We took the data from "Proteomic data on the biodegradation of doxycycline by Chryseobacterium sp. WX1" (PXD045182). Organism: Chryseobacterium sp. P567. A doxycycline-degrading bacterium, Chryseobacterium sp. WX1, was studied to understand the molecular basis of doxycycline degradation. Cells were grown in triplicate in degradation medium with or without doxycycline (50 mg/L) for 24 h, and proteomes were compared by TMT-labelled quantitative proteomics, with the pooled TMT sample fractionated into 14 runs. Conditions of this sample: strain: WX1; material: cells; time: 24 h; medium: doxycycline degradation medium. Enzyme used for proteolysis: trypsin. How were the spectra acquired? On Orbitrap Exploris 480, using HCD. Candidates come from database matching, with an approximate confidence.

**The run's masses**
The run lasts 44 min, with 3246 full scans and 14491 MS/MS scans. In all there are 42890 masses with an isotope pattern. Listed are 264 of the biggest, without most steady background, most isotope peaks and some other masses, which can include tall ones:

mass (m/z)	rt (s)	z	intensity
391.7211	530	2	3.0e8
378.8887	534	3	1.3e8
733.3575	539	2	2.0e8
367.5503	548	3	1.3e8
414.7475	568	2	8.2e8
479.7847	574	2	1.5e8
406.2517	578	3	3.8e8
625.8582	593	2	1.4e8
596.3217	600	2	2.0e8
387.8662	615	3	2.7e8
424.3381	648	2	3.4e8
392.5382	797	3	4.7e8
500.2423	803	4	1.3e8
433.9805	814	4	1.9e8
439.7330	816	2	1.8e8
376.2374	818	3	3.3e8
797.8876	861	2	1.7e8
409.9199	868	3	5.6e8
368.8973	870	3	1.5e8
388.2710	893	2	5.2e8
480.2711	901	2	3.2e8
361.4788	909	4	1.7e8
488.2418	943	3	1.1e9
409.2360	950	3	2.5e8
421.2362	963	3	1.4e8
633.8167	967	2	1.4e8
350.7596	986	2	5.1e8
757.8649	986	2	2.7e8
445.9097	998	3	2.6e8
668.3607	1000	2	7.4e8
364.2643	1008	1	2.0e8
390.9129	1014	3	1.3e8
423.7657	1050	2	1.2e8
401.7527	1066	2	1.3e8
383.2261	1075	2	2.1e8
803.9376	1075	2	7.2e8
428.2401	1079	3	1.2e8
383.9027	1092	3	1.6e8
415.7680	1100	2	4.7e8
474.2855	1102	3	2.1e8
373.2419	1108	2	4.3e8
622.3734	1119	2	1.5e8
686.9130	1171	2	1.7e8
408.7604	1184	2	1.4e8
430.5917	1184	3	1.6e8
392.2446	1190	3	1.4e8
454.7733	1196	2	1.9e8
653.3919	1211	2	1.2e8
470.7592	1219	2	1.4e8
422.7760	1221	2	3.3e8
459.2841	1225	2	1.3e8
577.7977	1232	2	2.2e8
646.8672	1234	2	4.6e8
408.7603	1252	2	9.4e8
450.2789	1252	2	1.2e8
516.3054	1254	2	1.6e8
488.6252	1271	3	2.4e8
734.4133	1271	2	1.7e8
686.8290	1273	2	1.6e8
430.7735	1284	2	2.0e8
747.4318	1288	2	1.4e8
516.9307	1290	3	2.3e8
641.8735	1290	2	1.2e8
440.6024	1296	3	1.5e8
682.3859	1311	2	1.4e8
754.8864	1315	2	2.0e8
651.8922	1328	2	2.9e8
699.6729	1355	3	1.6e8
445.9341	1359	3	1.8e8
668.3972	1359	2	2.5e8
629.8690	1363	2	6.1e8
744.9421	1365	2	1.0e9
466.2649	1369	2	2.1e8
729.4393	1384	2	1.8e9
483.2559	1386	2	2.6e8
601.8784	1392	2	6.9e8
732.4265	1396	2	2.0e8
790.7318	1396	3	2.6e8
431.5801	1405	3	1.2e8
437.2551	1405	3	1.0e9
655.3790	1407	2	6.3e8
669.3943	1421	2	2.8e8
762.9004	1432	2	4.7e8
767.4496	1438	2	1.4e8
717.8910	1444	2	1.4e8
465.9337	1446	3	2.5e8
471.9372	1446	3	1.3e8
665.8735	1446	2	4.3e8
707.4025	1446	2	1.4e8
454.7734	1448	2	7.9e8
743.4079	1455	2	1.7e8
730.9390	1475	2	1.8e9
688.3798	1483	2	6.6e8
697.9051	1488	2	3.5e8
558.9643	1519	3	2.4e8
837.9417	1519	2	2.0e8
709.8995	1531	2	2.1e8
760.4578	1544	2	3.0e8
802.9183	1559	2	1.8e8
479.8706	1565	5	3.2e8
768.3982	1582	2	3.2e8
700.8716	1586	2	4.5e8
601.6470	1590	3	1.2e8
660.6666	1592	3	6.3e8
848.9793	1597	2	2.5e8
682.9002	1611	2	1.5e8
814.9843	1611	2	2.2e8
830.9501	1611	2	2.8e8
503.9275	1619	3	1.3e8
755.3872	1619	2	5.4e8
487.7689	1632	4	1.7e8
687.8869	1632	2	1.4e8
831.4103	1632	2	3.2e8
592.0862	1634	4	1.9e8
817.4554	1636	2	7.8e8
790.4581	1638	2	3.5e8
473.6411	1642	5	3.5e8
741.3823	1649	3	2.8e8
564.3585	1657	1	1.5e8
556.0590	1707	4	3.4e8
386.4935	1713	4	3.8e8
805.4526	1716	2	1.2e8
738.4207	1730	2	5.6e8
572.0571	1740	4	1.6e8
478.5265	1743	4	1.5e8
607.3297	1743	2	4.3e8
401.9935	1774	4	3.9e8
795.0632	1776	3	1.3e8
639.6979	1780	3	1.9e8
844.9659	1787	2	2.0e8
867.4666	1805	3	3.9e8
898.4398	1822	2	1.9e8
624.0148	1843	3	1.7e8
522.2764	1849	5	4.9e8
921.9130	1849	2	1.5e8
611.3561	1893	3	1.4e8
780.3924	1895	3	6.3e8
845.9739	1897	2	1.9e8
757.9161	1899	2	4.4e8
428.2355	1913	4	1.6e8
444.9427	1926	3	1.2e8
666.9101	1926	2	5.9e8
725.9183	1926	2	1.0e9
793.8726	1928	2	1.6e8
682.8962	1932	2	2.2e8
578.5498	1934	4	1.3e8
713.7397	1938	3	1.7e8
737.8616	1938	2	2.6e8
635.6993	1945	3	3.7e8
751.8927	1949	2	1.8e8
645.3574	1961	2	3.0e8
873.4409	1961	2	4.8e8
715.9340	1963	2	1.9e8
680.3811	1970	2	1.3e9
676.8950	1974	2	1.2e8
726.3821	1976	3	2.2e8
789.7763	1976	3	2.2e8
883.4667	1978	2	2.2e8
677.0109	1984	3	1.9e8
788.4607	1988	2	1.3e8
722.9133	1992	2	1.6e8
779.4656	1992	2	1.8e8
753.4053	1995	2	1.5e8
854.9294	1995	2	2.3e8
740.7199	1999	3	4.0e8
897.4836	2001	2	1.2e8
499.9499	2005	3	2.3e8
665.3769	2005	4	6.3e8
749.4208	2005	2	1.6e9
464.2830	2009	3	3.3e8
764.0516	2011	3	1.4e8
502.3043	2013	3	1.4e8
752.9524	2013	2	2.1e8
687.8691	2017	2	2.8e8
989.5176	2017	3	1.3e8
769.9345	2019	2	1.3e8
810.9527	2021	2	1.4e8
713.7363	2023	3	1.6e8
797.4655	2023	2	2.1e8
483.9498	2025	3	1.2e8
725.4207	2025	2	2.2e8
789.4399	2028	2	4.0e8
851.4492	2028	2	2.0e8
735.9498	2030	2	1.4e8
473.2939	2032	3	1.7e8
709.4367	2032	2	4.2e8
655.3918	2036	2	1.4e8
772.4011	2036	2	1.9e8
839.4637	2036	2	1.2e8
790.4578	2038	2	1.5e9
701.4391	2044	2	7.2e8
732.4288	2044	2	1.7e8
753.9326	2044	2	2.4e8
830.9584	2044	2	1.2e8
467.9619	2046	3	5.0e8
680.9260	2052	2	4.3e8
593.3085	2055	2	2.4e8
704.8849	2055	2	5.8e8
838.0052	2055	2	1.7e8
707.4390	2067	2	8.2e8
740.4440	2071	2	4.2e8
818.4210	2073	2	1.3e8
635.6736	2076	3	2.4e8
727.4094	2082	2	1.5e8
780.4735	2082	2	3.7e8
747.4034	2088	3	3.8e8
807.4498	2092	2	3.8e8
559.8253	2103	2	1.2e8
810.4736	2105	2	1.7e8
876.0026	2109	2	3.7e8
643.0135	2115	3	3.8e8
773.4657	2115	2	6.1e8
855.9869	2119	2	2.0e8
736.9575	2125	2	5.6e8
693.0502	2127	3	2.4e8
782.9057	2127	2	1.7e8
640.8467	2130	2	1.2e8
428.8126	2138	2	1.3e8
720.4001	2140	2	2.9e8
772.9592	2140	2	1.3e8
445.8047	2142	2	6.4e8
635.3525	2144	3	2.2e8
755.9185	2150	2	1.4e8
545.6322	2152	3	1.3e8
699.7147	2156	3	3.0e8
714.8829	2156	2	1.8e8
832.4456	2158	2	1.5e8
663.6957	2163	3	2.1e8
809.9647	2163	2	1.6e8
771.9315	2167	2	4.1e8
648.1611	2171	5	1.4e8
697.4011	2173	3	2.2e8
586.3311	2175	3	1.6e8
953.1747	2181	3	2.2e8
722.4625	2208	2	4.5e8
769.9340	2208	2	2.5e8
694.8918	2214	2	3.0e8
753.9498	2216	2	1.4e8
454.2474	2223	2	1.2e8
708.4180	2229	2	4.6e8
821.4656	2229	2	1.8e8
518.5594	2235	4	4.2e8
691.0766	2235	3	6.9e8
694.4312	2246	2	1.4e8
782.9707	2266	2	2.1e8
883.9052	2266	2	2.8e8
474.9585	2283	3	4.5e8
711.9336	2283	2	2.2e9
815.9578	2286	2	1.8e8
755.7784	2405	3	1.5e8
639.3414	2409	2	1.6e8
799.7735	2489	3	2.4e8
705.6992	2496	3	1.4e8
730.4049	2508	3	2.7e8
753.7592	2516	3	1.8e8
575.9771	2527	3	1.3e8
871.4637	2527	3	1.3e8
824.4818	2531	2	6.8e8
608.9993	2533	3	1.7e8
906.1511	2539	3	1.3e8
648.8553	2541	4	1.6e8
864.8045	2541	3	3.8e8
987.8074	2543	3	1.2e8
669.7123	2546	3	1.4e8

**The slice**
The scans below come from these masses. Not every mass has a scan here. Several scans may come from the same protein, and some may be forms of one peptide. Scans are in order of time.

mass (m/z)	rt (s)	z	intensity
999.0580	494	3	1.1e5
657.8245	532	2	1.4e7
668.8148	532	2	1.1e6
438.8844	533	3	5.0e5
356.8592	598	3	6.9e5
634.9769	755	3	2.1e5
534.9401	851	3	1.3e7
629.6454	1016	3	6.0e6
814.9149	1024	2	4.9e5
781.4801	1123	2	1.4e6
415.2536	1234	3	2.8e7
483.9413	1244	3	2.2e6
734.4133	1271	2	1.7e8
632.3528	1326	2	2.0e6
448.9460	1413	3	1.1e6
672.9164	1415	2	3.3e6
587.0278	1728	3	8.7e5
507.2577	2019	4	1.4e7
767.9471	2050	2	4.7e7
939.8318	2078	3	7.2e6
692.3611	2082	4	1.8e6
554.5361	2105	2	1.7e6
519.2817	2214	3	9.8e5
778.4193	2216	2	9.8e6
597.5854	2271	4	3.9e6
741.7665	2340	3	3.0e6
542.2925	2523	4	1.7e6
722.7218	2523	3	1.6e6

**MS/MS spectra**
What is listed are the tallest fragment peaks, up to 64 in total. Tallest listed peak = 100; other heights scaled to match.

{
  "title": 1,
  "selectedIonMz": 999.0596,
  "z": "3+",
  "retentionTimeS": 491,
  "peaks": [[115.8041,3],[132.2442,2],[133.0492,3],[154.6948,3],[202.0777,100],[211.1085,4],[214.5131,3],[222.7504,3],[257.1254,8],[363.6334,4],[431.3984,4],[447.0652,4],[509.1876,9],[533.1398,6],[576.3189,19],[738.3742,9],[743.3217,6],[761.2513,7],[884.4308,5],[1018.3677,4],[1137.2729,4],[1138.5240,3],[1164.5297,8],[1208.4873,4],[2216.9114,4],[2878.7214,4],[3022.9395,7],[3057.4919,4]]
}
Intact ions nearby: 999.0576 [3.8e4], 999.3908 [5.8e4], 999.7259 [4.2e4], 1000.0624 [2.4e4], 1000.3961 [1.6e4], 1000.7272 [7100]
Ions assigned: none made
Match: not identified

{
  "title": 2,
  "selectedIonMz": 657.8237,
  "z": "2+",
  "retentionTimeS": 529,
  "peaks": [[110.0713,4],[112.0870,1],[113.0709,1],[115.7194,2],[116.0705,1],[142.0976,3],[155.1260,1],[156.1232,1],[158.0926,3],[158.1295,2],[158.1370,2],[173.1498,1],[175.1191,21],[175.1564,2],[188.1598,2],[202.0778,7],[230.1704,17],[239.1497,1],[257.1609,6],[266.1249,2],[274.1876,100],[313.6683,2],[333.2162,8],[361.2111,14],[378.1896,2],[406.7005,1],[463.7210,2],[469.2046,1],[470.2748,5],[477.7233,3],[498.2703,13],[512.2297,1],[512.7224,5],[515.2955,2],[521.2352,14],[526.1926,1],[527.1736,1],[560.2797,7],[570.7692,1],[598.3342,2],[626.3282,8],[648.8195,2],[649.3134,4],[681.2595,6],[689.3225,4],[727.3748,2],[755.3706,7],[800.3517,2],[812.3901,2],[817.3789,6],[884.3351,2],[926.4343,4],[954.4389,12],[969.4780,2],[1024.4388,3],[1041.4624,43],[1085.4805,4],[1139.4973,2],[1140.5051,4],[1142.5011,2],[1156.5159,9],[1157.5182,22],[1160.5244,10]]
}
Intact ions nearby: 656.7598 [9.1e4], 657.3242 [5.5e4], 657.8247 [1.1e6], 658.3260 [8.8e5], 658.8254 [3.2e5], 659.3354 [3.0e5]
Ions assigned: 175.1191 is y1, 274.1876 is y2, 560.2797 is y5, 689.3225 is y6, 817.3789 is y7, 954.4389 is y8, 477.7233 is y8^2, 361.2111 is b1, 498.2703 is b2, 626.3282 is b3, 755.3706 is b4, 378.1896 is b4^2, 812.3901 is b5, 406.7005 is b5^2, 926.4343 is b6, 463.7210 is b6^2, 1041.4624 is b7, 521.2352 is b7^2, 570.7692 is b8^2, 158.0926 is y1-17, 257.1609 is y2-17, 800.3517 is y7-17, 1024.4388 is b7-17, 512.2297 is b7-18^2, 512.7224 is b7-17^2, 333.2162 is a1, 470.2748 is a2, 598.3342 is a3, 727.3748 is a4, 648.8195 is p-18^2, 649.3134 is p-17^2, 266.1249 is internal HQ, 110.0713 is Imm-H, 112.0870 is Imm-R-17, 230.1704 is intact tag
Match: [TMT6plex]-MHQEGNDVR - almost certain, 99%
From: starch synthase (EU348_14985, A0A411DPX3, Chryseobacterium indologenes)

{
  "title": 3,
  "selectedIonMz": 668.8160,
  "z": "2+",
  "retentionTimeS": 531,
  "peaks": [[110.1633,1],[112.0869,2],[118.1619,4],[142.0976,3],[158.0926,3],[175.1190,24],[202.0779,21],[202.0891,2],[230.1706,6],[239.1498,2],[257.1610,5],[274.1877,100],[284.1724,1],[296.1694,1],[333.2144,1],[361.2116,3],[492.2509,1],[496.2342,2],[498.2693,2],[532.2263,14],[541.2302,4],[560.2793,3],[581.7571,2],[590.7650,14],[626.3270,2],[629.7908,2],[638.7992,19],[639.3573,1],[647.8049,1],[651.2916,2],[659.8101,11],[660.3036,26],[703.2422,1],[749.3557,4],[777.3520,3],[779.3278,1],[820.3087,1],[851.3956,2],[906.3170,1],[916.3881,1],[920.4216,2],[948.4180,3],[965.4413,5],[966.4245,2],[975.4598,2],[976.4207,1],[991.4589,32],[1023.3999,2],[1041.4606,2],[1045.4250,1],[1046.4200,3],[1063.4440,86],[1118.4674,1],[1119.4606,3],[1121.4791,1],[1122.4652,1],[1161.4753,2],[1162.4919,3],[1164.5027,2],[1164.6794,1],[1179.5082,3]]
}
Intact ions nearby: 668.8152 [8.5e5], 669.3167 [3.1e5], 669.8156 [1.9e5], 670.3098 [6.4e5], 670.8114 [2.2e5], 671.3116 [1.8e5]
Against scan 2, this peptide measures about 21.98 Da heavier. Recurring here: that scan's b1, b2, b3, y1, y2 and y5. Shifted by that mass, divided by the ion's charge: that scan's b4 to 777.3520, b6 to 948.4180, b7 to 1063.4440, b7^2 to 532.2263, b8^2 to 581.7571.
Ions assigned: 175.1190 is y1, 274.1877 is y2, 560.2793 is y5, 976.4207 is y8, 361.2116 is b1, 498.2693 is b2, 626.3270 is b3, 777.3520 is b4, 948.4180 is b6, 1063.4440 is b7, 532.2263 is b7^2, 581.7571 is b8^2, 158.0926 is y1-17, 257.1610 is y2-17, 1045.4250 is b7-18, 1046.4200 is b7-17, 333.2144 is a1, 749.3557 is a4, 920.4216 is a6, 659.8101 is p-18^2, 660.3036 is p-17^2, 112.0869 is Imm-R-17, 230.1706 is intact tag
Match: [TMT6plex]-MHQEGNDVR + a sodium ion in place of a proton (+21.982 Da) (site open) - highly likely, 90%
From: starch synthase (EU348_14985, A0A411DPX3, Chryseobacterium indologenes)

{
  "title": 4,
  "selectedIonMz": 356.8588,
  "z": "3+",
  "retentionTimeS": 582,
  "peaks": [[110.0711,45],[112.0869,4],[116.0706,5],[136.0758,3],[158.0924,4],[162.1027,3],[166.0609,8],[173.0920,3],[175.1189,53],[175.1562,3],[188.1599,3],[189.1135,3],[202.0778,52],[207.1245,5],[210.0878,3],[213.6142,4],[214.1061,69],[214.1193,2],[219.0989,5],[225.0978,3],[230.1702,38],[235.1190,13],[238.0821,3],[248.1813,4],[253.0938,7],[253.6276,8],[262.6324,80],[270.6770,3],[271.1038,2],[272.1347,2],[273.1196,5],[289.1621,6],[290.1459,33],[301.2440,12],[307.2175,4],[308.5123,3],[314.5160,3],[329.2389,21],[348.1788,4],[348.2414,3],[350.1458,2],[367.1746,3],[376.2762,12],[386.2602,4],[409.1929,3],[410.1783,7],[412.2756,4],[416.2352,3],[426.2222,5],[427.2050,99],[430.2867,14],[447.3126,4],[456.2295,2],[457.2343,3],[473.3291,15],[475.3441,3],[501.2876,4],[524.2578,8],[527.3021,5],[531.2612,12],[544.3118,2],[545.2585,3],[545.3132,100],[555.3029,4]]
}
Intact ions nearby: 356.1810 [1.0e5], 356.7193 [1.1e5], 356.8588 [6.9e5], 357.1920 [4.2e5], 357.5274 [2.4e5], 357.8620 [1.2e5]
Ions assigned: 175.1189 is y1, 290.1459 is y2, 427.2050 is y3, 214.1061 is y3^2, 524.2578 is y4, 262.6324 is y4^2, 329.2389 is b1, 430.2867 is b2, 545.3132 is b3, 158.0924 is y1-17, 272.1347 is y2-18, 273.1196 is y2-17, 409.1929 is y3-18, 410.1783 is y3-17, 253.6276 is y4-18^2, 412.2756 is b2-18, 527.3021 is b3-18, 301.2440 is a1, 207.1245 is internal PH-28, 225.0978 is internal HD-28, 235.1190 is internal PH, 253.0938 is internal HD, 350.1458 is internal DPH, 110.0711 is Imm-H, 112.0869 is Imm-R-17, 230.1702 is intact tag
Match: [TMT6plex]-VTDPHDR - highly likely, 90%
From: 3-oxoacyl-ACP synthase (AOB46_05345, A0A0N1KTC6, Chryseobacterium indologenes)

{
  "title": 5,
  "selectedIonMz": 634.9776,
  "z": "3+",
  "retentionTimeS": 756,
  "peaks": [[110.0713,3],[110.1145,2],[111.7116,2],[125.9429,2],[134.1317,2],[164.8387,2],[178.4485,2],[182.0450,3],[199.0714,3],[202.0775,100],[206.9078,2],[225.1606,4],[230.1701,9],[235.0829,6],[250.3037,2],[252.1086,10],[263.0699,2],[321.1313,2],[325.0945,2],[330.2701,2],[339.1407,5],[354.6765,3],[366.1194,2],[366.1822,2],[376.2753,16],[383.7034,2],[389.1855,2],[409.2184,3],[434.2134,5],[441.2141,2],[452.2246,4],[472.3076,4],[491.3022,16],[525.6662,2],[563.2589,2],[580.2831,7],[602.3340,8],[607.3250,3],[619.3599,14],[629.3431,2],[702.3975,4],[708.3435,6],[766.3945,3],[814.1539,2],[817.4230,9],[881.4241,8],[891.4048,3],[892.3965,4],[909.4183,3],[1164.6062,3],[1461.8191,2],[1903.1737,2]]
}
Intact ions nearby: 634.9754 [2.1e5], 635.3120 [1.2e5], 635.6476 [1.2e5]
Ions assigned: 376.2753 is y1, 491.3022 is y2, 619.3599 is y3, 766.3945 is y4, 383.7034 is y4^2, 881.4241 is y5, 441.2141 is y5^2, 252.1086 is b2, 339.1407 is b3, 452.2246 is b4, 580.2831 is b5, 708.3435 is b6, 354.6765 is b6^2, 909.4183 is b8, 602.3340 is y3-17, 702.3975 is y4-64, 817.4230 is y5-64, 409.2184 is y5-64^2, 235.0829 is b2-17, 321.1313 is b3-18, 434.2134 is b4-18, 563.2589 is b5-17, 389.1855 is b7-18^2, 891.4048 is b8-18, 892.3965 is b8-17, 263.0699 is internal DM[Oxidation], 110.0713 is Imm-H, 230.1701 is intact tag
Match: NHSLQQSNIDM[Oxidation]QDK[TMT6plex] - almost certain, 99%
From: histidine kinase (EU348_01795, A0A411DHV0, Chryseobacterium indologenes)

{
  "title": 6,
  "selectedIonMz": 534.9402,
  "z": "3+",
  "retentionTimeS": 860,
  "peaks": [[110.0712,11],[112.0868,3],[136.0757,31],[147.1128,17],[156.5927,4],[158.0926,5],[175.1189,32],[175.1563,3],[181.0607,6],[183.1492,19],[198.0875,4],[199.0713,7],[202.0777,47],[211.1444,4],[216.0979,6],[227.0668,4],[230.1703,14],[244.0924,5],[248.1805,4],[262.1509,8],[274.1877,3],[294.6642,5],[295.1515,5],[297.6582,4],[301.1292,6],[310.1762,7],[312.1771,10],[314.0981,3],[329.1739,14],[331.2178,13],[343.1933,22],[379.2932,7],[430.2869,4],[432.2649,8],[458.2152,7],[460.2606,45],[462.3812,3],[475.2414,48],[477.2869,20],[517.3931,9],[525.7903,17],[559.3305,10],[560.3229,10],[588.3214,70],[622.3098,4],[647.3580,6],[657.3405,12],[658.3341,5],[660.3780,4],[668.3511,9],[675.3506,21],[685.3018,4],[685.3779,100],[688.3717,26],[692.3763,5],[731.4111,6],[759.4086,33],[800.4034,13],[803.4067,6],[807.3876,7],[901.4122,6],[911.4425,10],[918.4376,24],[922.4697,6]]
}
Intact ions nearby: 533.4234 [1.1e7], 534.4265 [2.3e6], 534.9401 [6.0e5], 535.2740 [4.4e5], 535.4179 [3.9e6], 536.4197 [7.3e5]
Ions assigned: 175.1189 is y1, 312.1771 is y2, 156.5927 is y2^2, 475.2414 is y3, 294.6642 is y4^2, 685.3779 is y5, 343.1933 is y5^2, 800.4034 is y6, 331.2178 is b1, 460.2606 is b2, 588.3214 is b3, 675.3506 is b4, 803.4067 is b5, 918.4376 is b6, 158.0926 is y1-17, 295.1515 is y2-17, 458.2152 is y3-17, 668.3511 is y5-17, 911.4425 is y7-17, 657.3405 is b4-18, 901.4122 is b6-17, 432.2649 is a2, 560.3229 is a3, 647.3580 is a4, 183.1492 is internal PI-28, 198.0875 is internal QS-18, 211.1444 is internal PI, 216.0979 is internal QS, 244.0924 is internal QD, 301.1292 is internal YH, 110.0712 is Imm-H, 112.0868 is Imm-R-17, 136.0757 is Imm-Y, 230.1703 is intact tag
Match: [TMT6plex]-TEQSQDPIYHR - almost certain, 99%
From: PKD domain-containing protein (EU348_11675, A0A411DN53, Chryseobacterium indologenes)

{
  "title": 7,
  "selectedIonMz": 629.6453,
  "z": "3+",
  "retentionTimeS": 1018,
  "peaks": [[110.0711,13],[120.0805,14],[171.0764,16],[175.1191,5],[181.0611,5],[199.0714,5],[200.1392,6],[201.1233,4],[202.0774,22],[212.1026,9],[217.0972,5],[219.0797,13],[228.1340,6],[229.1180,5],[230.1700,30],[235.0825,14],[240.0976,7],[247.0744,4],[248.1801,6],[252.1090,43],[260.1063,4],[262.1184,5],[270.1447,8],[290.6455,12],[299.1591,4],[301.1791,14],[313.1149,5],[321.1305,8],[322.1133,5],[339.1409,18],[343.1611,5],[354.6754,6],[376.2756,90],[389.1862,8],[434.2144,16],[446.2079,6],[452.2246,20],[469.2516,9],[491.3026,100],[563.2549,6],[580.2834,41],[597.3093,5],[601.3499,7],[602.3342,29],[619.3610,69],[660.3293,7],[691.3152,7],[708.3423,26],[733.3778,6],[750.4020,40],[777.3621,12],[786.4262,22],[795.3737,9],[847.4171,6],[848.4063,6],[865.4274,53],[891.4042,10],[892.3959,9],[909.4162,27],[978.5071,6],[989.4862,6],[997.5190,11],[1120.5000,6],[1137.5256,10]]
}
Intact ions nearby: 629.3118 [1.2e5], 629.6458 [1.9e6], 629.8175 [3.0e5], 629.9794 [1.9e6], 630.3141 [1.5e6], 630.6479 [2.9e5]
Compared with scan 5, this peptide measures about 16.00 Da lighter. The peaks in common include scan 5's b4, b5, b6, b6^2, b8, y1, y2 and y3. Moved by the same mass: that scan's y4 to 750.4020, y5 to 865.4274.
Ions assigned: 376.2756 is y1, 491.3026 is y2, 619.3610 is y3, 750.4020 is y4, 865.4274 is y5, 978.5071 is y6, 252.1090 is b2, 339.1409 is b3, 452.2246 is b4, 580.2834 is b5, 290.6455 is b5^2, 708.3423 is b6, 354.6754 is b6^2, 795.3737 is b7, 909.4162 is b8, 1137.5256 is b10, 601.3499 is y3-18, 602.3342 is y3-17, 301.1791 is y3-18^2, 733.3778 is y4-17, 847.4171 is y5-18, 848.4063 is y5-17, 235.0825 is b2-17, 321.1305 is b3-18, 322.1133 is b3-17, 434.2144 is b4-18, 563.2549 is b5-17, 691.3152 is b6-17, 777.3621 is b7-18, 389.1862 is b7-18^2, 891.4042 is b8-18, 892.3959 is b8-17, 446.2079 is b8-18^2, 1120.5000 is b10-17, 200.1392 is internal NI-28, 201.1233 is internal SL, 219.0797 is internal DM-28, 228.1340 is internal NI, 229.1180 is internal ID, 247.0744 is internal DM, 260.1063 is internal MQ, 343.1611 is internal NID, 110.0711 is Imm-H, 230.1700 is intact tag
Match: NHSLQQSNIDMQDK[TMT6plex] - almost certain, 99%
From: histidine kinase (EU348_01795, A0A411DHV0, Chryseobacterium indologenes)

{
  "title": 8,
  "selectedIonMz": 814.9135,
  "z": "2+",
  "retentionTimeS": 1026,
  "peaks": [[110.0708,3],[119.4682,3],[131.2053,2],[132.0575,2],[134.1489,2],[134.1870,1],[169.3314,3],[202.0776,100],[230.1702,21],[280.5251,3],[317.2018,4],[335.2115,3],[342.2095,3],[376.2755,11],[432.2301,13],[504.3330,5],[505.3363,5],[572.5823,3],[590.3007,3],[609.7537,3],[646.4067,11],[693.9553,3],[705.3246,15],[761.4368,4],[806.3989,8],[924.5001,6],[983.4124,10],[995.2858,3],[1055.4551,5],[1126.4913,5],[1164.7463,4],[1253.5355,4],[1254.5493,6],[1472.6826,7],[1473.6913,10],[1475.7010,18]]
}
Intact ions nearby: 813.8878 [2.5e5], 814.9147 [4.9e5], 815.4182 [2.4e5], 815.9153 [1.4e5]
Ions assigned: 376.2755 is y1, 504.3330 is y2, 646.4067 is y4, 761.4368 is y5, 924.5001 is y6, 317.2018 is b1, 432.2301 is b2, 590.3007 is b4, 705.3246 is b5, 983.4124 is b7, 1253.5355 is b10, 806.3989 is p-17^2, 230.1702 is intact tag, 1254.5493 is b10 M+1
Match: [TMT6plex]-SDASDYDAAQK[TMT6plex] - almost certain, 99%
From: 3-oxoacyl-[acyl-carrier-protein] reductase (fabG, A0A411DS21, Chryseobacterium indologenes)

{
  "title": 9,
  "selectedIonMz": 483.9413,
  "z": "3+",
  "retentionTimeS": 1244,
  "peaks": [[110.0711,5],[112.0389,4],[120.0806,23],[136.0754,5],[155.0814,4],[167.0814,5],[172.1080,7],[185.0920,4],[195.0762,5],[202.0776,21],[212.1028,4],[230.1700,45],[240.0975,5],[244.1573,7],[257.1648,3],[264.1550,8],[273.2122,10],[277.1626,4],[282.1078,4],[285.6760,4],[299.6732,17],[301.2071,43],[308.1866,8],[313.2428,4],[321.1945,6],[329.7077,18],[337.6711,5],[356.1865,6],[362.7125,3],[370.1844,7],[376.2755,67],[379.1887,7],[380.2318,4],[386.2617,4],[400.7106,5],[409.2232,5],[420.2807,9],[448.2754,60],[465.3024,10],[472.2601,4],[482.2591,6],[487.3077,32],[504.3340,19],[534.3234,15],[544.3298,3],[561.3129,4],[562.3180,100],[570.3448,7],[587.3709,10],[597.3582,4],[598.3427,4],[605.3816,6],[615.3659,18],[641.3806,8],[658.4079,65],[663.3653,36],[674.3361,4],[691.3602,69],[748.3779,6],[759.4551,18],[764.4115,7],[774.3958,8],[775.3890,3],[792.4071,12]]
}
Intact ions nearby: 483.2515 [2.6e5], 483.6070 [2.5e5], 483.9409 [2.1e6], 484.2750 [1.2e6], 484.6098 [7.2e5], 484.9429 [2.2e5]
Ions assigned: 376.2755 is y1, 504.3340 is y2, 587.3709 is y3, 658.4079 is y4, 329.7077 is y4^2, 759.4551 is y5, 380.2318 is y5^2, 301.2071 is b1, 448.2754 is b2, 562.3180 is b3, 691.3602 is b4, 792.4071 is b5, 487.3077 is y2-17, 244.1573 is y2-17^2, 570.3448 is y3-17, 285.6760 is y3-17^2, 641.3806 is y4-17, 321.1945 is y4-17^2, 674.3361 is b4-17, 774.3958 is b5-18, 775.3890 is b5-17, 273.2122 is a1, 420.2807 is a2, 534.3234 is a3, 663.3653 is a4, 764.4115 is a5, 155.0814 is internal AT[Dehydrated], 212.1028 is internal T[Dehydrated]Q, 120.0806 is Imm-F, 230.1700 is intact tag
Match: [TMT6plex]-AFNETAT[Dehydrated]QK[TMT6plex] - highly likely, 85%
From: starch synthase (EU348_14985, A0A411DPX3, Chryseobacterium indologenes)

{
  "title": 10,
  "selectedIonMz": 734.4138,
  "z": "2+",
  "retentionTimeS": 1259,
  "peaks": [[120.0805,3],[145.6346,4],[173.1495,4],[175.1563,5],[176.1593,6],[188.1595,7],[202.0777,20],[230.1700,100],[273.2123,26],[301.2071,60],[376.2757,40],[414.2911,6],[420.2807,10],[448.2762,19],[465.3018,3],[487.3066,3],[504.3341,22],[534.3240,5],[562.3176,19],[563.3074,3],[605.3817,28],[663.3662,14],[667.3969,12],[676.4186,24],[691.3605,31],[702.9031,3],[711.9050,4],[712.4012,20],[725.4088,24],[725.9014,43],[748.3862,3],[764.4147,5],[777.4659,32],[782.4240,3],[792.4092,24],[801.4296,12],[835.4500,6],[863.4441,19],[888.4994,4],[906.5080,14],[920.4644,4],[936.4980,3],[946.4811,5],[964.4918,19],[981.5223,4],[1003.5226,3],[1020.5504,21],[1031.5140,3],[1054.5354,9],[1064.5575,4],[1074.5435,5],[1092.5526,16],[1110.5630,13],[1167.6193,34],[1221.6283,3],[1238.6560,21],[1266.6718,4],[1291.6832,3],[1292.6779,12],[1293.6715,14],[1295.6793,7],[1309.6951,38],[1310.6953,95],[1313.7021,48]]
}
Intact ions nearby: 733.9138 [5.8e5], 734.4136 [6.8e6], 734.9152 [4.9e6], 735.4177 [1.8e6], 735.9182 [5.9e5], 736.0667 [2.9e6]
Relative to scan 9, this peptide measures about 18.01 Da heavier. Shared peaks include scan 9's b1, b2, b3, b4, b5, y1 and y2. Shifted by that mass: scan 9's y3 to 605.3817, y4 to 676.4186, y5 to 777.4659.
Ions assigned: 376.2757 is y1, 504.3341 is y2, 605.3817 is y3, 676.4186 is y4, 777.4659 is y5, 906.5080 is y6, 1020.5504 is y7, 1167.6193 is y8, 301.2071 is b1, 448.2762 is b2, 562.3176 is b3, 691.3605 is b4, 792.4092 is b5, 863.4441 is b6, 964.4918 is b7, 1092.5526 is b8, 487.3066 is y2-17, 888.4994 is y6-18, 1003.5226 is y7-17, 946.4811 is b7-18, 1074.5435 is b8-18, 273.2123 is a1, 420.2807 is a2, 534.3240 is a3, 663.3662 is a4, 764.4147 is a5, 835.4500 is a6, 936.4980 is a7, 1064.5575 is a8, 725.4088 is p-18^2, 725.9014 is p-17^2, 120.0805 is Imm-F, 230.1700 is intact tag
Match: [TMT6plex]-AFNETATQK[TMT6plex] - almost certain, 99%
From: starch synthase (EU348_14985, A0A411DPX3, Chryseobacterium indologenes)
Probably mixed in: [TMT6plex]-AIGNTDYQK[TMT6plex], charge 2, m/z 734.41; its peaks: 414.2911 is b2, 667.3969 is y3, 782.4240 is y4, 801.4296 is b6, 1054.5354 is y7

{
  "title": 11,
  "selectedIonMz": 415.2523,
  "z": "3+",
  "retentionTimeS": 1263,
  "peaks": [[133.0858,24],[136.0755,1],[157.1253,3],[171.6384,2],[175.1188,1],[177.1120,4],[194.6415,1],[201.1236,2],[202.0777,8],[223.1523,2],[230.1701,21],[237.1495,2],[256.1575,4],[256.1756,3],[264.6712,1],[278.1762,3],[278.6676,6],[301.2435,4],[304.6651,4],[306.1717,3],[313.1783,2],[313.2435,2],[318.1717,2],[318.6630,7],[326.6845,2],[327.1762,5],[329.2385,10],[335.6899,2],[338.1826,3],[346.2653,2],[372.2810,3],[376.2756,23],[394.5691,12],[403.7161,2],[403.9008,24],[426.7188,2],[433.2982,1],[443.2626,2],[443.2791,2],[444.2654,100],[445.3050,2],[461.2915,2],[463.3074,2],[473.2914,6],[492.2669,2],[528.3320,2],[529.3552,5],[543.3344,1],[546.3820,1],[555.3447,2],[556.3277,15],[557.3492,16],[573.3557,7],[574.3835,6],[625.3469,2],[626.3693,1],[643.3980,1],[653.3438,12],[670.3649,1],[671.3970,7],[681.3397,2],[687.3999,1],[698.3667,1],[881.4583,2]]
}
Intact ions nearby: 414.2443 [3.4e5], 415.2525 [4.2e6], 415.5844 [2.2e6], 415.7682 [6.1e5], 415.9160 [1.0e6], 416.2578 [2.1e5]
Ions assigned: 376.2756 is y1, 223.1523 is y2^2, 573.3557 is y3, 687.3999 is y4, 329.2385 is b1, 444.2654 is b2, 557.3492 is b3, 671.3970 is b4, 555.3447 is y3-18, 556.3277 is y3-17, 278.1762 is y3-18^2, 278.6676 is y3-17^2, 335.6899 is y4-17^2, 301.2435 is a1, 529.3552 is a3, 643.3980 is a4, 230.1701 is intact tag
Match: [TMT6plex]-VDINQS[Dehydrated]K[TMT6plex] - more likely than not, 80%
From: PKD domain-containing protein (EU348_11675, A0A411DN53, Chryseobacterium indologenes), if the peptide is right

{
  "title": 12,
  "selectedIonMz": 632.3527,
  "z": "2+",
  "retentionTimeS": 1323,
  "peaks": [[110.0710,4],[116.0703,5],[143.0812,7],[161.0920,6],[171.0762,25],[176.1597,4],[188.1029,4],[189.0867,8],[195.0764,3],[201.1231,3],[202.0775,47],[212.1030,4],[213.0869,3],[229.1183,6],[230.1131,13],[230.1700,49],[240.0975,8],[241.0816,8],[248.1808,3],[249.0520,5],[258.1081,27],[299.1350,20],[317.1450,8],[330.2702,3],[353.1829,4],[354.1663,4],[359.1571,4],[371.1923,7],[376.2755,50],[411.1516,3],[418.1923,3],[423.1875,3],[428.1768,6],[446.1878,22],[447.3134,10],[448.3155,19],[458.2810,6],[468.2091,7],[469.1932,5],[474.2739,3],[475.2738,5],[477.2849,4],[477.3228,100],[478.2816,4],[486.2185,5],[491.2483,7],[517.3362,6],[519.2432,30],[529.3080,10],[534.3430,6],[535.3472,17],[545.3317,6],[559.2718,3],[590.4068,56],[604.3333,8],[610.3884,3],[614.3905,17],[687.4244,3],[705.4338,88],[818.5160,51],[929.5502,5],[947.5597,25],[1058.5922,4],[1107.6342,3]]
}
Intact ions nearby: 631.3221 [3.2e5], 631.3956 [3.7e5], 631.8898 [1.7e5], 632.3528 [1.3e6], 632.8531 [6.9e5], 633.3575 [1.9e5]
Ions assigned: 376.2755 is y1, 477.3228 is y2, 590.4068 is y3, 705.4338 is y4, 818.5160 is y5, 947.5597 is y6, 189.0867 is b2, 317.1450 is b3, 446.1878 is b4, 559.2718 is b5, 687.4244 is y4-18, 929.5502 is y6-18, 1058.5922 is y7-17, 529.3080 is y7-18^2, 171.0762 is b2-18, 299.1350 is b3-18, 428.1768 is b4-18, 161.0920 is a2, 418.1923 is a4, 201.1231 is internal LD-28, 212.1030 is internal TQ-18, 229.1183 is internal LD, 230.1131 is internal TQ, 240.0975 is internal QE-18, 258.1081 is internal QE, 353.1829 is internal QEL-18, 359.1571 is internal TQE, 371.1923 is internal QEL, 486.2185 is internal QELD, 230.1700 is intact tag
Match: STQELDITK[TMT6plex] - almost certain, 99%
From: TolC family protein (EU348_02915, A0A411DII2, Chryseobacterium indologenes)

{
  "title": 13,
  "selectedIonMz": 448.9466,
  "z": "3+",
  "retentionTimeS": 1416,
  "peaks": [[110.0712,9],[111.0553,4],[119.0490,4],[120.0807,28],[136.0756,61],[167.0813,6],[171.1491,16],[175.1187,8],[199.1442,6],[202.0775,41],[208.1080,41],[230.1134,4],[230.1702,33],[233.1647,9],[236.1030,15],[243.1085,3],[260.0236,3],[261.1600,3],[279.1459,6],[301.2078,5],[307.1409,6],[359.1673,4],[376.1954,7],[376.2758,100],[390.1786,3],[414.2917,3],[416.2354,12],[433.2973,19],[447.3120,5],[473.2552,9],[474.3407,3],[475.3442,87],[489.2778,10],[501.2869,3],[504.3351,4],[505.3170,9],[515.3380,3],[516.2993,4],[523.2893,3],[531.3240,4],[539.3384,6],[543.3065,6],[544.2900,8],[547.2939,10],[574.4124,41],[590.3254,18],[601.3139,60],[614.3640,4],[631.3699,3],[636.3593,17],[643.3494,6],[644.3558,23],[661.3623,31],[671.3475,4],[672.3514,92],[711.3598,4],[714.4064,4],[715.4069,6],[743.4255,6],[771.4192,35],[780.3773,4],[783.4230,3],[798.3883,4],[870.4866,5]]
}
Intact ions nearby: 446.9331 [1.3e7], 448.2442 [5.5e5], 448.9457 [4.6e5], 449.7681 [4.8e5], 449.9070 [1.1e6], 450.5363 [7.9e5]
Ions assigned: 376.2758 is y1, 475.3442 is y2, 574.4124 is y3, 301.2078 is b1, 416.2354 is b2, 473.2552 is b3, 544.2900 is b4, 601.3139 is b5, 672.3514 is b6, 771.4192 is b7, 870.4866 is b8, 516.2993 is a4, 644.3558 is a6, 743.4255 is a7, 171.1491 is internal VV-28, 199.1442 is internal VV, 230.1702 is intact tag
Match: [TMT6plex]-ADGAGAVVVK[TMT6plex] - almost certain, 99%
From: 3-oxoacyl-ACP synthase (AOB46_05345, A0A0N1KTC6, Chryseobacterium indologenes)

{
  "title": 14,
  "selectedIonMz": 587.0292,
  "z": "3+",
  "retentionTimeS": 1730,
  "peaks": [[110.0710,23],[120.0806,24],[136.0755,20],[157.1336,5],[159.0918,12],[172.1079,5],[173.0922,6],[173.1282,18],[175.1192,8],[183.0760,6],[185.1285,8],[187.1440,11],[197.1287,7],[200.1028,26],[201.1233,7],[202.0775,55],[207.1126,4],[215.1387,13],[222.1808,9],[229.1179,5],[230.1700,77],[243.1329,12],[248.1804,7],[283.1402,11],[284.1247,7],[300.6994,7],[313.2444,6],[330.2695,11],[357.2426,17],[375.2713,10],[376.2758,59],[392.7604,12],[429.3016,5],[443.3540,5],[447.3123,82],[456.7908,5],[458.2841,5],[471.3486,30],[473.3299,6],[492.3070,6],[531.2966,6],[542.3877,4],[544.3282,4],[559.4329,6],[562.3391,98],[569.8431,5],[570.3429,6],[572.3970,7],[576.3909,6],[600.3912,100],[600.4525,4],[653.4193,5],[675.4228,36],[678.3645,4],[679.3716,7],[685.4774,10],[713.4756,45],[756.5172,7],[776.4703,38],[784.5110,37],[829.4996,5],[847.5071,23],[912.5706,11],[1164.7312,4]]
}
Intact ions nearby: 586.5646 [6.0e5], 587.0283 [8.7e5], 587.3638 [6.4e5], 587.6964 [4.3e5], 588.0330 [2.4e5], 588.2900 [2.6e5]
Ions assigned: 376.2758 is y1, 447.3123 is y2, 562.3391 is y3, 675.4228 is y4, 776.4703 is y5, 847.5071 is y6, 471.3486 is b2, 600.3912 is b3, 300.6994 is b3^2, 713.4756 is b4, 357.2426 is b4^2, 784.5110 is b5, 392.7604 is b5^2, 912.5706 is b6, 456.7908 is b6^2, 492.3070 is b7^2, 429.3016 is y2-18, 544.3282 is y3-18, 829.4996 is y6-18, 330.2695 is a1, 443.3540 is a2, 572.3970 is a3, 685.4774 is a4, 756.5172 is a5, 157.1336 is internal LA-28, 172.1079 is internal AQ-28, 173.0922 is internal AT, 185.1285 is internal LA, 187.1440 is internal TL-28, 197.1287 is internal TL-18, 200.1028 is internal AQ, 201.1233 is internal LD-28, 215.1387 is internal TL, 229.1179 is internal LD, 243.1329 is internal IE, 230.1700 is intact tag
Match: K[TMT6plex]IELAQATLDAK[TMT6plex] - highly likely, 85%; [TMT6plex]-KIELAQATLDAK[TMT6plex] - less likely, 10%
Same sequence; the site is what is uncertain.
From: TolC family protein (EU348_02915, A0A411DII2, Chryseobacterium indologenes)

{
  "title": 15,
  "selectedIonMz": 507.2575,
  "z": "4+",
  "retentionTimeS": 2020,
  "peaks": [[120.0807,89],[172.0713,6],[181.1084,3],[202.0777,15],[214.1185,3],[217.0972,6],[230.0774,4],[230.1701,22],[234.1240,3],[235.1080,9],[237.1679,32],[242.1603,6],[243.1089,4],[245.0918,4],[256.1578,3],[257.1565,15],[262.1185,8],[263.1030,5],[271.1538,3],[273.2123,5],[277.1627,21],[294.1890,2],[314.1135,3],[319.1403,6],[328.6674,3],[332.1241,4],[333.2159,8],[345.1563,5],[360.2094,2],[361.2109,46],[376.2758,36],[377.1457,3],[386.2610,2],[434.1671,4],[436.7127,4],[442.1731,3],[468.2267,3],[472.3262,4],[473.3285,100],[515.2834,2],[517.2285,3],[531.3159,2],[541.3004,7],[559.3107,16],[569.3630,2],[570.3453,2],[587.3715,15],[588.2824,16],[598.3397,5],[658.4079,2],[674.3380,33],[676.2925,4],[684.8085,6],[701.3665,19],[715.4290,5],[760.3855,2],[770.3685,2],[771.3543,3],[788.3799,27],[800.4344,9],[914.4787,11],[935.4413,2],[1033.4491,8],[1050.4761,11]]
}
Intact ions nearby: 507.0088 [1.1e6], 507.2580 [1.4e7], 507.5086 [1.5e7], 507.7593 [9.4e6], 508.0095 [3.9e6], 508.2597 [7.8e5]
Ions assigned: 376.2758 is y1, 658.4079 is y4, 715.4290 is y5, 361.2109 is b1, 559.3107 is b3, 674.3380 is b4, 788.3799 is b5, 935.4413 is b6, 1050.4761 is b7, 541.3004 is b3-18, 770.3685 is b5-18, 771.3543 is b5-17, 1033.4491 is b7-17, 333.2159 is a1, 531.3159 is a3, 760.3855 is a5, 172.0713 is internal NG, 230.0774 is internal DN, 234.1240 is internal NF-28, 235.1080 is internal FD-28, 262.1185 is internal NF, 263.1030 is internal FD, 319.1403 is internal FNG, 377.1457 is internal DNF, 434.1671 is internal DFNG, 120.0807 is Imm-F, 230.1701 is intact tag
Match: [TMT6plex]-MPTDNFDFNGPNAK[TMT6plex] - almost certain, 99%
From: DUF4270 family protein (EG352_19735, A0AAD0YYS4, Chryseobacterium indologenes)

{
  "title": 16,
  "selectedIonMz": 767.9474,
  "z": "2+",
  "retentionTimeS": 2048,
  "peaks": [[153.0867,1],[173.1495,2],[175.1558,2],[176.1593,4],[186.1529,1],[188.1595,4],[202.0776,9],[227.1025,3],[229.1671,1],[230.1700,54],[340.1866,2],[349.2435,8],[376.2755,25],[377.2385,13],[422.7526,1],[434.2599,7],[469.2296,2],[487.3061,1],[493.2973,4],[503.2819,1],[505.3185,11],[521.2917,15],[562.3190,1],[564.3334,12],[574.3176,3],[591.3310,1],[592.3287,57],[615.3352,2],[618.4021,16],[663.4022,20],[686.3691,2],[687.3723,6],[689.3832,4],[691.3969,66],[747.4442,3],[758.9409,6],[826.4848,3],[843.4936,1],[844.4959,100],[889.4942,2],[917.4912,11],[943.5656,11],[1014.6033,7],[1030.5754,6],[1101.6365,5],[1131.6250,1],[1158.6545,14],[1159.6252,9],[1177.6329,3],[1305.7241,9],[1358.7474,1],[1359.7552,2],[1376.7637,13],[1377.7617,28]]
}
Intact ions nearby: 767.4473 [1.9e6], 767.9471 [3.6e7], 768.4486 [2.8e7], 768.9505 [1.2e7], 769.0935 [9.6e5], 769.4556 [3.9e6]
Ions assigned: 376.2755 is y1, 505.3185 is y2, 618.4021 is y3, 747.4442 is y4, 844.4959 is y5, 422.7526 is y5^2, 943.5656 is y6, 1014.6033 is y7, 1101.6365 is y8, 1158.6545 is y9, 377.2385 is b1, 434.2599 is b2, 521.2917 is b3, 592.3287 is b4, 691.3969 is b5, 917.4912 is b7, 1030.5754 is b8, 1159.6252 is b9, 487.3061 is y2-18, 826.4848 is y5-18, 503.2819 is b3-18, 574.3176 is b4-18, 349.2435 is a1, 493.2973 is a3, 564.3334 is a4, 663.4022 is a5, 889.4942 is a7, 1131.6250 is a9, 758.9409 is p-18^2, 227.1025 is internal PE, 340.1866 is internal PEL, 469.2296 is internal PELE, 230.1700 is intact tag
Match: [TMT6plex]-FGSAVPELEK[TMT6plex] - almost certain, 99%
From: Cell division protein FtsA (ftsA, A0A411DSB3, Chryseobacterium indologenes)

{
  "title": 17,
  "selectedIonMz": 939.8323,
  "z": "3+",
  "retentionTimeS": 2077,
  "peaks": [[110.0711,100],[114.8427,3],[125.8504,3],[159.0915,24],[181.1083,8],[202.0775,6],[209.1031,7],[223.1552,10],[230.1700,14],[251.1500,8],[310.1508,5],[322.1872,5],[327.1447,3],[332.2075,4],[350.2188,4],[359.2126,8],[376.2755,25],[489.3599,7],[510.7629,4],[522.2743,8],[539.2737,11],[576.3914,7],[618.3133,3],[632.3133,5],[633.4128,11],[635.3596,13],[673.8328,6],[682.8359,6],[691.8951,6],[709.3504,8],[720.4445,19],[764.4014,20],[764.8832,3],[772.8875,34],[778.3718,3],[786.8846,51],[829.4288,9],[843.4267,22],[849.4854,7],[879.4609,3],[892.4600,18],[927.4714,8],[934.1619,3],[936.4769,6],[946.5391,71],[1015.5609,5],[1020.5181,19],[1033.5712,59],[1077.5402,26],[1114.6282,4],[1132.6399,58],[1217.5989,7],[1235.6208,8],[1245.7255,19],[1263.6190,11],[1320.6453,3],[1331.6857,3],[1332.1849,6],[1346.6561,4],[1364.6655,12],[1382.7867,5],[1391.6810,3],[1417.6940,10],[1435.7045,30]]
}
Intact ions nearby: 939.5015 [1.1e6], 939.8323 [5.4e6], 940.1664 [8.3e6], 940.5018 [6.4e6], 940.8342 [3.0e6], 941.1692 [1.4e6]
Ions assigned: none made
Match: no confident match

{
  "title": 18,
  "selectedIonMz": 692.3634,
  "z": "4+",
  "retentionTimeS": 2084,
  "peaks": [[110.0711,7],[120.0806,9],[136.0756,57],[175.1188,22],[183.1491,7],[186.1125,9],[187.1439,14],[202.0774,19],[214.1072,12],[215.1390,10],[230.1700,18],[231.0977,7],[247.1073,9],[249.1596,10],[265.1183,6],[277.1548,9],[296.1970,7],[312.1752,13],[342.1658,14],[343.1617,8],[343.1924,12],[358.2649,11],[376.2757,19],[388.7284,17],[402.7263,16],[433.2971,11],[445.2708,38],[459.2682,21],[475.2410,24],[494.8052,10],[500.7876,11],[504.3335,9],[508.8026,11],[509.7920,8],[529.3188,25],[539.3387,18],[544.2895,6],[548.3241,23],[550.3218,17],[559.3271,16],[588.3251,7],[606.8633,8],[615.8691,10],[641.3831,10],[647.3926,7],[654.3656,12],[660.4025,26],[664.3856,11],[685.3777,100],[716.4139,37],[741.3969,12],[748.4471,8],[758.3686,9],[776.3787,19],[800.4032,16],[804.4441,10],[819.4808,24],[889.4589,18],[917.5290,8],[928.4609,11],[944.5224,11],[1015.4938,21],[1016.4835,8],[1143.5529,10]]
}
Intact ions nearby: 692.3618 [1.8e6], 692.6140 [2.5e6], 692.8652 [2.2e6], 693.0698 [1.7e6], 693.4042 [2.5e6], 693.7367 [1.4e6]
Relative to scan 6, this peptide measures about 1163.63 Da heavier. Shared peaks include scan 6's y1, y2, y3, y5, y5^2 and y6.
Ions assigned: 175.1188 is y1, 312.1752 is y2, 475.2410 is y3, 588.3251 is y4, 685.3777 is y5, 343.1924 is y5^2, 800.4032 is y6, 928.4609 is y7, 1015.4938 is y8, 1143.5529 is y9, 358.2649 is b1, 641.3831 is b4, 804.4441 is b5, 402.7263 is b5^2, 917.5290 is b6, 459.2682 is b6^2, 508.8026 is b7^2, 559.3271 is b8^2, 615.8691 is b9^2, 550.3218 is b8-18^2, 606.8633 is b9-18^2, 187.1439 is internal TL-28, 215.1390 is internal TL, 231.0977 is internal TE, 247.1073 is internal YT-18, 249.1596 is internal YL-28, 265.1183 is internal YT, 277.1548 is internal YL, 110.0711 is Imm-H, 136.0756 is Imm-Y, 230.1700 is intact tag
Match: [TMT6plex]-KPGEYLVTLYTEQSQDPIYHR - highly likely, 85%; K[TMT6plex]PGEYLVTLYTEQSQDPIYHR - less likely, 15%
Same sequence; the site is what is uncertain.
From: PKD domain-containing protein (EU348_11675, A0A411DN53, Chryseobacterium indologenes)

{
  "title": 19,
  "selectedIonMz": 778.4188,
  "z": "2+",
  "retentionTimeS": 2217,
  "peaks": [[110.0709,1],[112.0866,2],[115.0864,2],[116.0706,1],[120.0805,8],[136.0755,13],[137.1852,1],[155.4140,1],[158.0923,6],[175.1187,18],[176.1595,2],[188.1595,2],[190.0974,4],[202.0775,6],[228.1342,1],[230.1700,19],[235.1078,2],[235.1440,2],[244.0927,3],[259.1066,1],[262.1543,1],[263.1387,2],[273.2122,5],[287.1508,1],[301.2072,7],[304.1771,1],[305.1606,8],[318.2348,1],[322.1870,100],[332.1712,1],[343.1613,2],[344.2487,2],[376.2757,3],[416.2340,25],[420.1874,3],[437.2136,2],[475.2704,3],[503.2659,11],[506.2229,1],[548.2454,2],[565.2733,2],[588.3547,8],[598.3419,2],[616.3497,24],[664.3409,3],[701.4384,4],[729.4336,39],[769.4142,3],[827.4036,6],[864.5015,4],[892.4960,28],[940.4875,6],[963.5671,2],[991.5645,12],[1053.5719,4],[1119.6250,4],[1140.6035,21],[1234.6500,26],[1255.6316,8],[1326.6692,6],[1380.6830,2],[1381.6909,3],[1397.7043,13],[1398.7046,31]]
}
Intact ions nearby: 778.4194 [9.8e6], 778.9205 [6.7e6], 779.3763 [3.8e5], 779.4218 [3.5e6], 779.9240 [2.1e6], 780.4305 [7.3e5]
Ions assigned: 175.1187 is y1, 322.1870 is y2, 437.2136 is y3, 565.2733 is y4, 664.3409 is y5, 827.4036 is y6, 940.4875 is y7, 1053.5719 is y8, 1140.6035 is y9, 1255.6316 is y10, 301.2072 is b1, 416.2340 is b2, 503.2659 is b3, 616.3497 is b4, 729.4336 is b5, 892.4960 is b6, 991.5645 is b7, 1119.6250 is b8, 1234.6500 is b9, 158.0923 is y1-17, 304.1771 is y2-18, 305.1606 is y2-17, 420.1874 is y3-17, 548.2454 is y4-17, 598.3419 is b4-18, 273.2122 is a1, 475.2704 is a3, 588.3547 is a4, 701.4384 is a5, 864.5015 is a6, 963.5671 is a7, 769.4142 is p-18^2, 228.1342 is internal VQ, 235.1440 is internal YV-28, 244.0927 is internal QD, 263.1387 is internal YV, 343.1613 is internal VQD, 506.2229 is internal YVQD, 112.0866 is Imm-R-17, 120.0805 is Imm-F, 136.0755 is Imm-Y, 230.1700 is intact tag
Match: [TMT6plex]-ADSLLYVQDFR - almost certain, 99%
From: Replication restart protein PriA (priA, A0ABM8KC20, Chryseobacterium gambrini)

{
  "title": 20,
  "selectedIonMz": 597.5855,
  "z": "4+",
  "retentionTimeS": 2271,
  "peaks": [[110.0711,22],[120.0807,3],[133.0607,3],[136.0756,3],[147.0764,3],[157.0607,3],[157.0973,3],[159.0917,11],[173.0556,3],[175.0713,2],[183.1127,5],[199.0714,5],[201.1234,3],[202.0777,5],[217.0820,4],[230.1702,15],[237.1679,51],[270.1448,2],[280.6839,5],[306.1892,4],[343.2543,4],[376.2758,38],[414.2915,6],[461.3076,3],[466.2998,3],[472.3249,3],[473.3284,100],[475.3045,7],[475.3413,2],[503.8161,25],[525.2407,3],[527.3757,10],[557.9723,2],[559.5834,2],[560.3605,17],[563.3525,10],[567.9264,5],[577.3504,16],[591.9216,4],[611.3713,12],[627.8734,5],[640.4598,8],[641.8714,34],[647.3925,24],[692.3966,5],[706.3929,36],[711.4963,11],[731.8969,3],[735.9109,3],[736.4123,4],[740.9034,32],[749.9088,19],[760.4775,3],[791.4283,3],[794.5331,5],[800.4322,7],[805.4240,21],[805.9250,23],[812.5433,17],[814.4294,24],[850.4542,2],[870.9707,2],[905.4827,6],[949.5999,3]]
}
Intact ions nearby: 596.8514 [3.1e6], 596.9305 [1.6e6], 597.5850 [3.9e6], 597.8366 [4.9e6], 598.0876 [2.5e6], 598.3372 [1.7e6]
Ions assigned: 376.2758 is y1, 473.3284 is y2, 237.1679 is y2^2, 560.3605 is y3, 280.6839 is y3^2, 647.3925 is y4, 760.4775 is y5, 343.2543 is b1, 414.2915 is b2, 527.3757 is b3, 640.4598 is b4, 711.4963 is b5, 812.5433 is b6, 949.5999 is b7, 475.3045 is b7^2, 503.8161 is b8^2, 577.3504 is b9^2, 641.8714 is b10^2, 706.3929 is b11^2, 749.9088 is b12^2, 814.4294 is b13^2, 870.9707 is b14^2, 794.5331 is b6-18, 466.2998 is b7-18^2, 740.9034 is b12-18^2, 805.4240 is b13-18^2, 905.4827 is b15-18^2, 147.0764 is internal SS-28, 157.0607 is internal SS-18, 175.0713 is internal SS, 183.1127 is internal LS-18, 199.0714 is internal ES-18, 201.1234 is internal LS, 217.0820 is internal ES, 110.0711 is Imm-H, 120.0807 is Imm-F, 230.1702 is intact tag, 805.9250 is b13-18^2 M+1
Match: [TMT6plex]-IAILATHGFEESELSSPK[TMT6plex] - almost certain, 99%
From: Type 1 glutamine amidotransferase (EU348_09865, A0A411DM82, Chryseobacterium indologenes)

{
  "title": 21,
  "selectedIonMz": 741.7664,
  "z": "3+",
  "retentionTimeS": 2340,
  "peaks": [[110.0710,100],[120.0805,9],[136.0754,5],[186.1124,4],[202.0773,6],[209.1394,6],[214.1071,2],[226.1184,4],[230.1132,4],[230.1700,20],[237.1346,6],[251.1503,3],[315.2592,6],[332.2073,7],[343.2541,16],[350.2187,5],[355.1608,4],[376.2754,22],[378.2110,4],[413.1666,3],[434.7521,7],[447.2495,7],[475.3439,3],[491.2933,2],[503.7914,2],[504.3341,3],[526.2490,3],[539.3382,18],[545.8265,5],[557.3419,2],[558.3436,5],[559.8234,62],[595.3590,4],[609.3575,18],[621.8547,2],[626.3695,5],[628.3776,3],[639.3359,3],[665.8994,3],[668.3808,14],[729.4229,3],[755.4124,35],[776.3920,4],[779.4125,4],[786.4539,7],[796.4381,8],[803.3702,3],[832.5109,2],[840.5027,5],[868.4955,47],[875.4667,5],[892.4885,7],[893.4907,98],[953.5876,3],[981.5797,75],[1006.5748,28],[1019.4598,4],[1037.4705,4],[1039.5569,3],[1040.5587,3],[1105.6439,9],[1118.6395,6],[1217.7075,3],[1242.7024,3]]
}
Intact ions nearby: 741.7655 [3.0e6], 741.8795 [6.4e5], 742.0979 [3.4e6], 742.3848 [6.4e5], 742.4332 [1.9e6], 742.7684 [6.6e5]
Ions assigned: 376.2754 is y1, 539.3382 is y2, 668.3808 is y3, 796.4381 is y4, 893.4907 is y5, 447.2495 is y5^2, 1006.5748 is y6, 503.7914 is y6^2, 1105.6439 is y7, 1242.7024 is y8, 621.8547 is y8^2, 892.4885 is y13^2, 343.2541 is b1, 626.3695 is b4, 755.4124 is b5, 868.4955 is b6, 981.5797 is b7, 1118.6395 is b8, 559.8234 is b8^2, 1217.7075 is b9, 609.3575 is b9^2, 665.8994 is b10^2, 779.4125 is y4-17, 315.2592 is a1, 840.5027 is a6, 953.5876 is a7, 209.1394 is internal HV-28, 226.1184 is internal PQ, 237.1346 is internal HV, 251.1503 is internal IH, 350.2187 is internal IHV, 355.1608 is internal PQE, 413.1666 is internal PGEE, 526.2490 is internal PGEEI, 639.3359 is internal PGEEII, 110.0710 is Imm-H, 136.0754 is Imm-Y, 230.1700 is intact tag
Match: [TMT6plex]-LPGEEIIHVLPQEYK[TMT6plex] - almost certain, 99%
From: Cell division protein FtsA (ftsA, A0A411DSB3, Chryseobacterium indologenes)

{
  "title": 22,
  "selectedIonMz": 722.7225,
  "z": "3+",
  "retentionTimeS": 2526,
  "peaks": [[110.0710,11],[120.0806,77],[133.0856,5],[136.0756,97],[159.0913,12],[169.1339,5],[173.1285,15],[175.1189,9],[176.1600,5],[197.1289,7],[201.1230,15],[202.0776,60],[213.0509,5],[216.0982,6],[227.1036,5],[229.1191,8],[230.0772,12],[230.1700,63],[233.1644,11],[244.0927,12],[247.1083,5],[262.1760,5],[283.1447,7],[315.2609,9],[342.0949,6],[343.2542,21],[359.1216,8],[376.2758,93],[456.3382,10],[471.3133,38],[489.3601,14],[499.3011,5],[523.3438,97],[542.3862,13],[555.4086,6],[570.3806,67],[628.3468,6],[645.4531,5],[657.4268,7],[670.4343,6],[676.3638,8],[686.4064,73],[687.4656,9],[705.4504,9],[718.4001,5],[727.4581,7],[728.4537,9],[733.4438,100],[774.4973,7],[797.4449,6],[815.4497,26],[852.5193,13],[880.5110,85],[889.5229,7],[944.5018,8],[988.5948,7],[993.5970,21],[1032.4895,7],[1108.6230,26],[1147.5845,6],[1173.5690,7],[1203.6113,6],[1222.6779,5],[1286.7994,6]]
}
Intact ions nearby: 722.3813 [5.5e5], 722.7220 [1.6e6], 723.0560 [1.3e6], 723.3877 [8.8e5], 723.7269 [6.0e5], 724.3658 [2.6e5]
Ions assigned: 376.2758 is y1, 523.3438 is y2, 262.1760 is y2^2, 686.4064 is y3, 815.4497 is y4, 1173.5690 is y7, 343.2542 is b1, 471.3133 is b2, 570.3806 is b3, 733.4438 is b4, 880.5110 is b5, 993.5970 is b6, 1108.6230 is b7, 1222.6779 is b8, 797.4449 is y4-18, 315.2609 is a1, 542.3862 is a3, 705.4504 is a4, 852.5193 is a5, 201.1230 is internal ID-28, 216.0982 is internal NE-28, 229.1191 is internal ID, 230.0772 is internal DN, 244.0927 is internal NE, 359.1216 is internal DNE, 120.0806 is Imm-F, 136.0756 is Imm-Y, 230.1700 is intact tag
Match: [TMT6plex]-LQVYFIDNEEYFK[TMT6plex] - almost certain, 99%
From: starch synthase (EU348_14985, A0A411DPX3, Chryseobacterium indologenes)

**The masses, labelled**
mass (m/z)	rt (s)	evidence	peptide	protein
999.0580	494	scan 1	unlabelled	-
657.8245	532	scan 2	[TMT6plex]-MHQEGNDVR	starch synthase (A0A411DPX3)
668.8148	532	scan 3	[TMT6plex]-MHQEGNDVR with a sodium ion in place of a proton (+21.982 Da) (unlocalised)	starch synthase (A0A411DPX3)
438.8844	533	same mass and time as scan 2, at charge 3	[TMT6plex]-MHQEGNDVR	starch synthase (A0A411DPX3)
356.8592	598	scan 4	[TMT6plex]-VTDPHDR	3-oxoacyl-ACP synthase (A0A0N1KTC6)
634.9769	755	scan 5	NHSLQQSNIDM[Oxidation]QDK[TMT6plex]	histidine kinase (A0A411DHV0)
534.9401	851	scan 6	[TMT6plex]-TEQSQDPIYHR	PKD domain-containing protein (A0A411DN53)
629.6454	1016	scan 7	NHSLQQSNIDMQDK[TMT6plex]	histidine kinase (A0A411DHV0)
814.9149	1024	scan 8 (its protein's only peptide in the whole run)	[TMT6plex]-SDASDYDAAQK[TMT6plex]	fabG (rests on one peptide)
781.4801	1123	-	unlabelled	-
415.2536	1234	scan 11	[TMT6plex]-VDINQS[Dehydrated]K[TMT6plex] (uncertain)	PKD domain-containing protein (A0A411DN53), if the peptide is right
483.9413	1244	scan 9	[TMT6plex]-AFNETAT[Dehydrated]QK[TMT6plex]	starch synthase (A0A411DPX3)
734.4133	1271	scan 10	[TMT6plex]-AFNETATQK[TMT6plex]	starch synthase (A0A411DPX3)
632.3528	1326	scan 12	STQELDITK[TMT6plex]	TolC family protein (A0A411DII2)
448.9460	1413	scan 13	[TMT6plex]-ADGAGAVVVK[TMT6plex]	3-oxoacyl-ACP synthase (A0A0N1KTC6)
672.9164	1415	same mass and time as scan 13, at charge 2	[TMT6plex]-ADGAGAVVVK[TMT6plex]	3-oxoacyl-ACP synthase (A0A0N1KTC6)
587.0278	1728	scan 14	K[TMT6plex]IELAQATLDAK[TMT6plex] (site uncertain)	TolC family protein (A0A411DII2)
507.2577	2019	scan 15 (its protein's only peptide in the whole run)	[TMT6plex]-MPTDNFDFNGPNAK[TMT6plex]	DUF4270 family protein (A0AAD0YYS4) (rests on one peptide)
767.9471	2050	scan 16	[TMT6plex]-FGSAVPELEK[TMT6plex]	ftsA
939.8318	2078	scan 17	unlabelled	-
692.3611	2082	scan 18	[TMT6plex]-KPGEYLVTLYTEQSQDPIYHR (site uncertain)	PKD domain-containing protein (A0A411DN53)
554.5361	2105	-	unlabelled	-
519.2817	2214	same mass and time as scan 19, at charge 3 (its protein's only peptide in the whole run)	[TMT6plex]-ADSLLYVQDFR	priA (rests on one peptide)
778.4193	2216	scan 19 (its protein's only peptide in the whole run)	[TMT6plex]-ADSLLYVQDFR	priA (rests on one peptide)
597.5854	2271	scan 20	[TMT6plex]-IAILATHGFEESELSSPK[TMT6plex]	Type 1 glutamine amidotransferase (A0A411DM82)
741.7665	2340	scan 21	[TMT6plex]-LPGEEIIHVLPQEYK[TMT6plex]	ftsA
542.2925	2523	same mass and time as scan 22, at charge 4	[TMT6plex]-LQVYFIDNEEYFK[TMT6plex]	starch synthase (A0A411DPX3)
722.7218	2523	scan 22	[TMT6plex]-LQVYFIDNEEYFK[TMT6plex]	starch synthase (A0A411DPX3)

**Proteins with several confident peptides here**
- Scans 2, 3, 9, 10 and 22: 3 peptides of starch synthase (EU348_14985, A0A411DPX3, Chryseobacterium indologenes). These scans cover residues 33-41, 89-101 and 235-243 of its 256 residues.
- Scans 4 and 13: 2 peptides of 3-oxoacyl-ACP synthase (AOB46_05345, A0A0N1KTC6, Chryseobacterium indologenes). These scans cover residues 168-174 and 180-189 of its 355 residues.
- Scans 6 and 18: 2 peptides of PKD domain-containing protein (EU348_11675, A0A411DN53, Chryseobacterium indologenes). These scans cover residues 174-194 of its 303 residues. Scan 11 may belong here too.
- Scans 12 and 14: 2 peptides of TolC family protein (EU348_02915, A0A411DII2, Chryseobacterium indologenes). These scans cover residues 202-213 and 459-467 of its 472 residues.
- Scans 16 and 21: 2 peptides of Cell division protein FtsA (ftsA, A0A411DSB3, Chryseobacterium indologenes). These scans cover residues 121-135 and 260-269 of its 461 residues.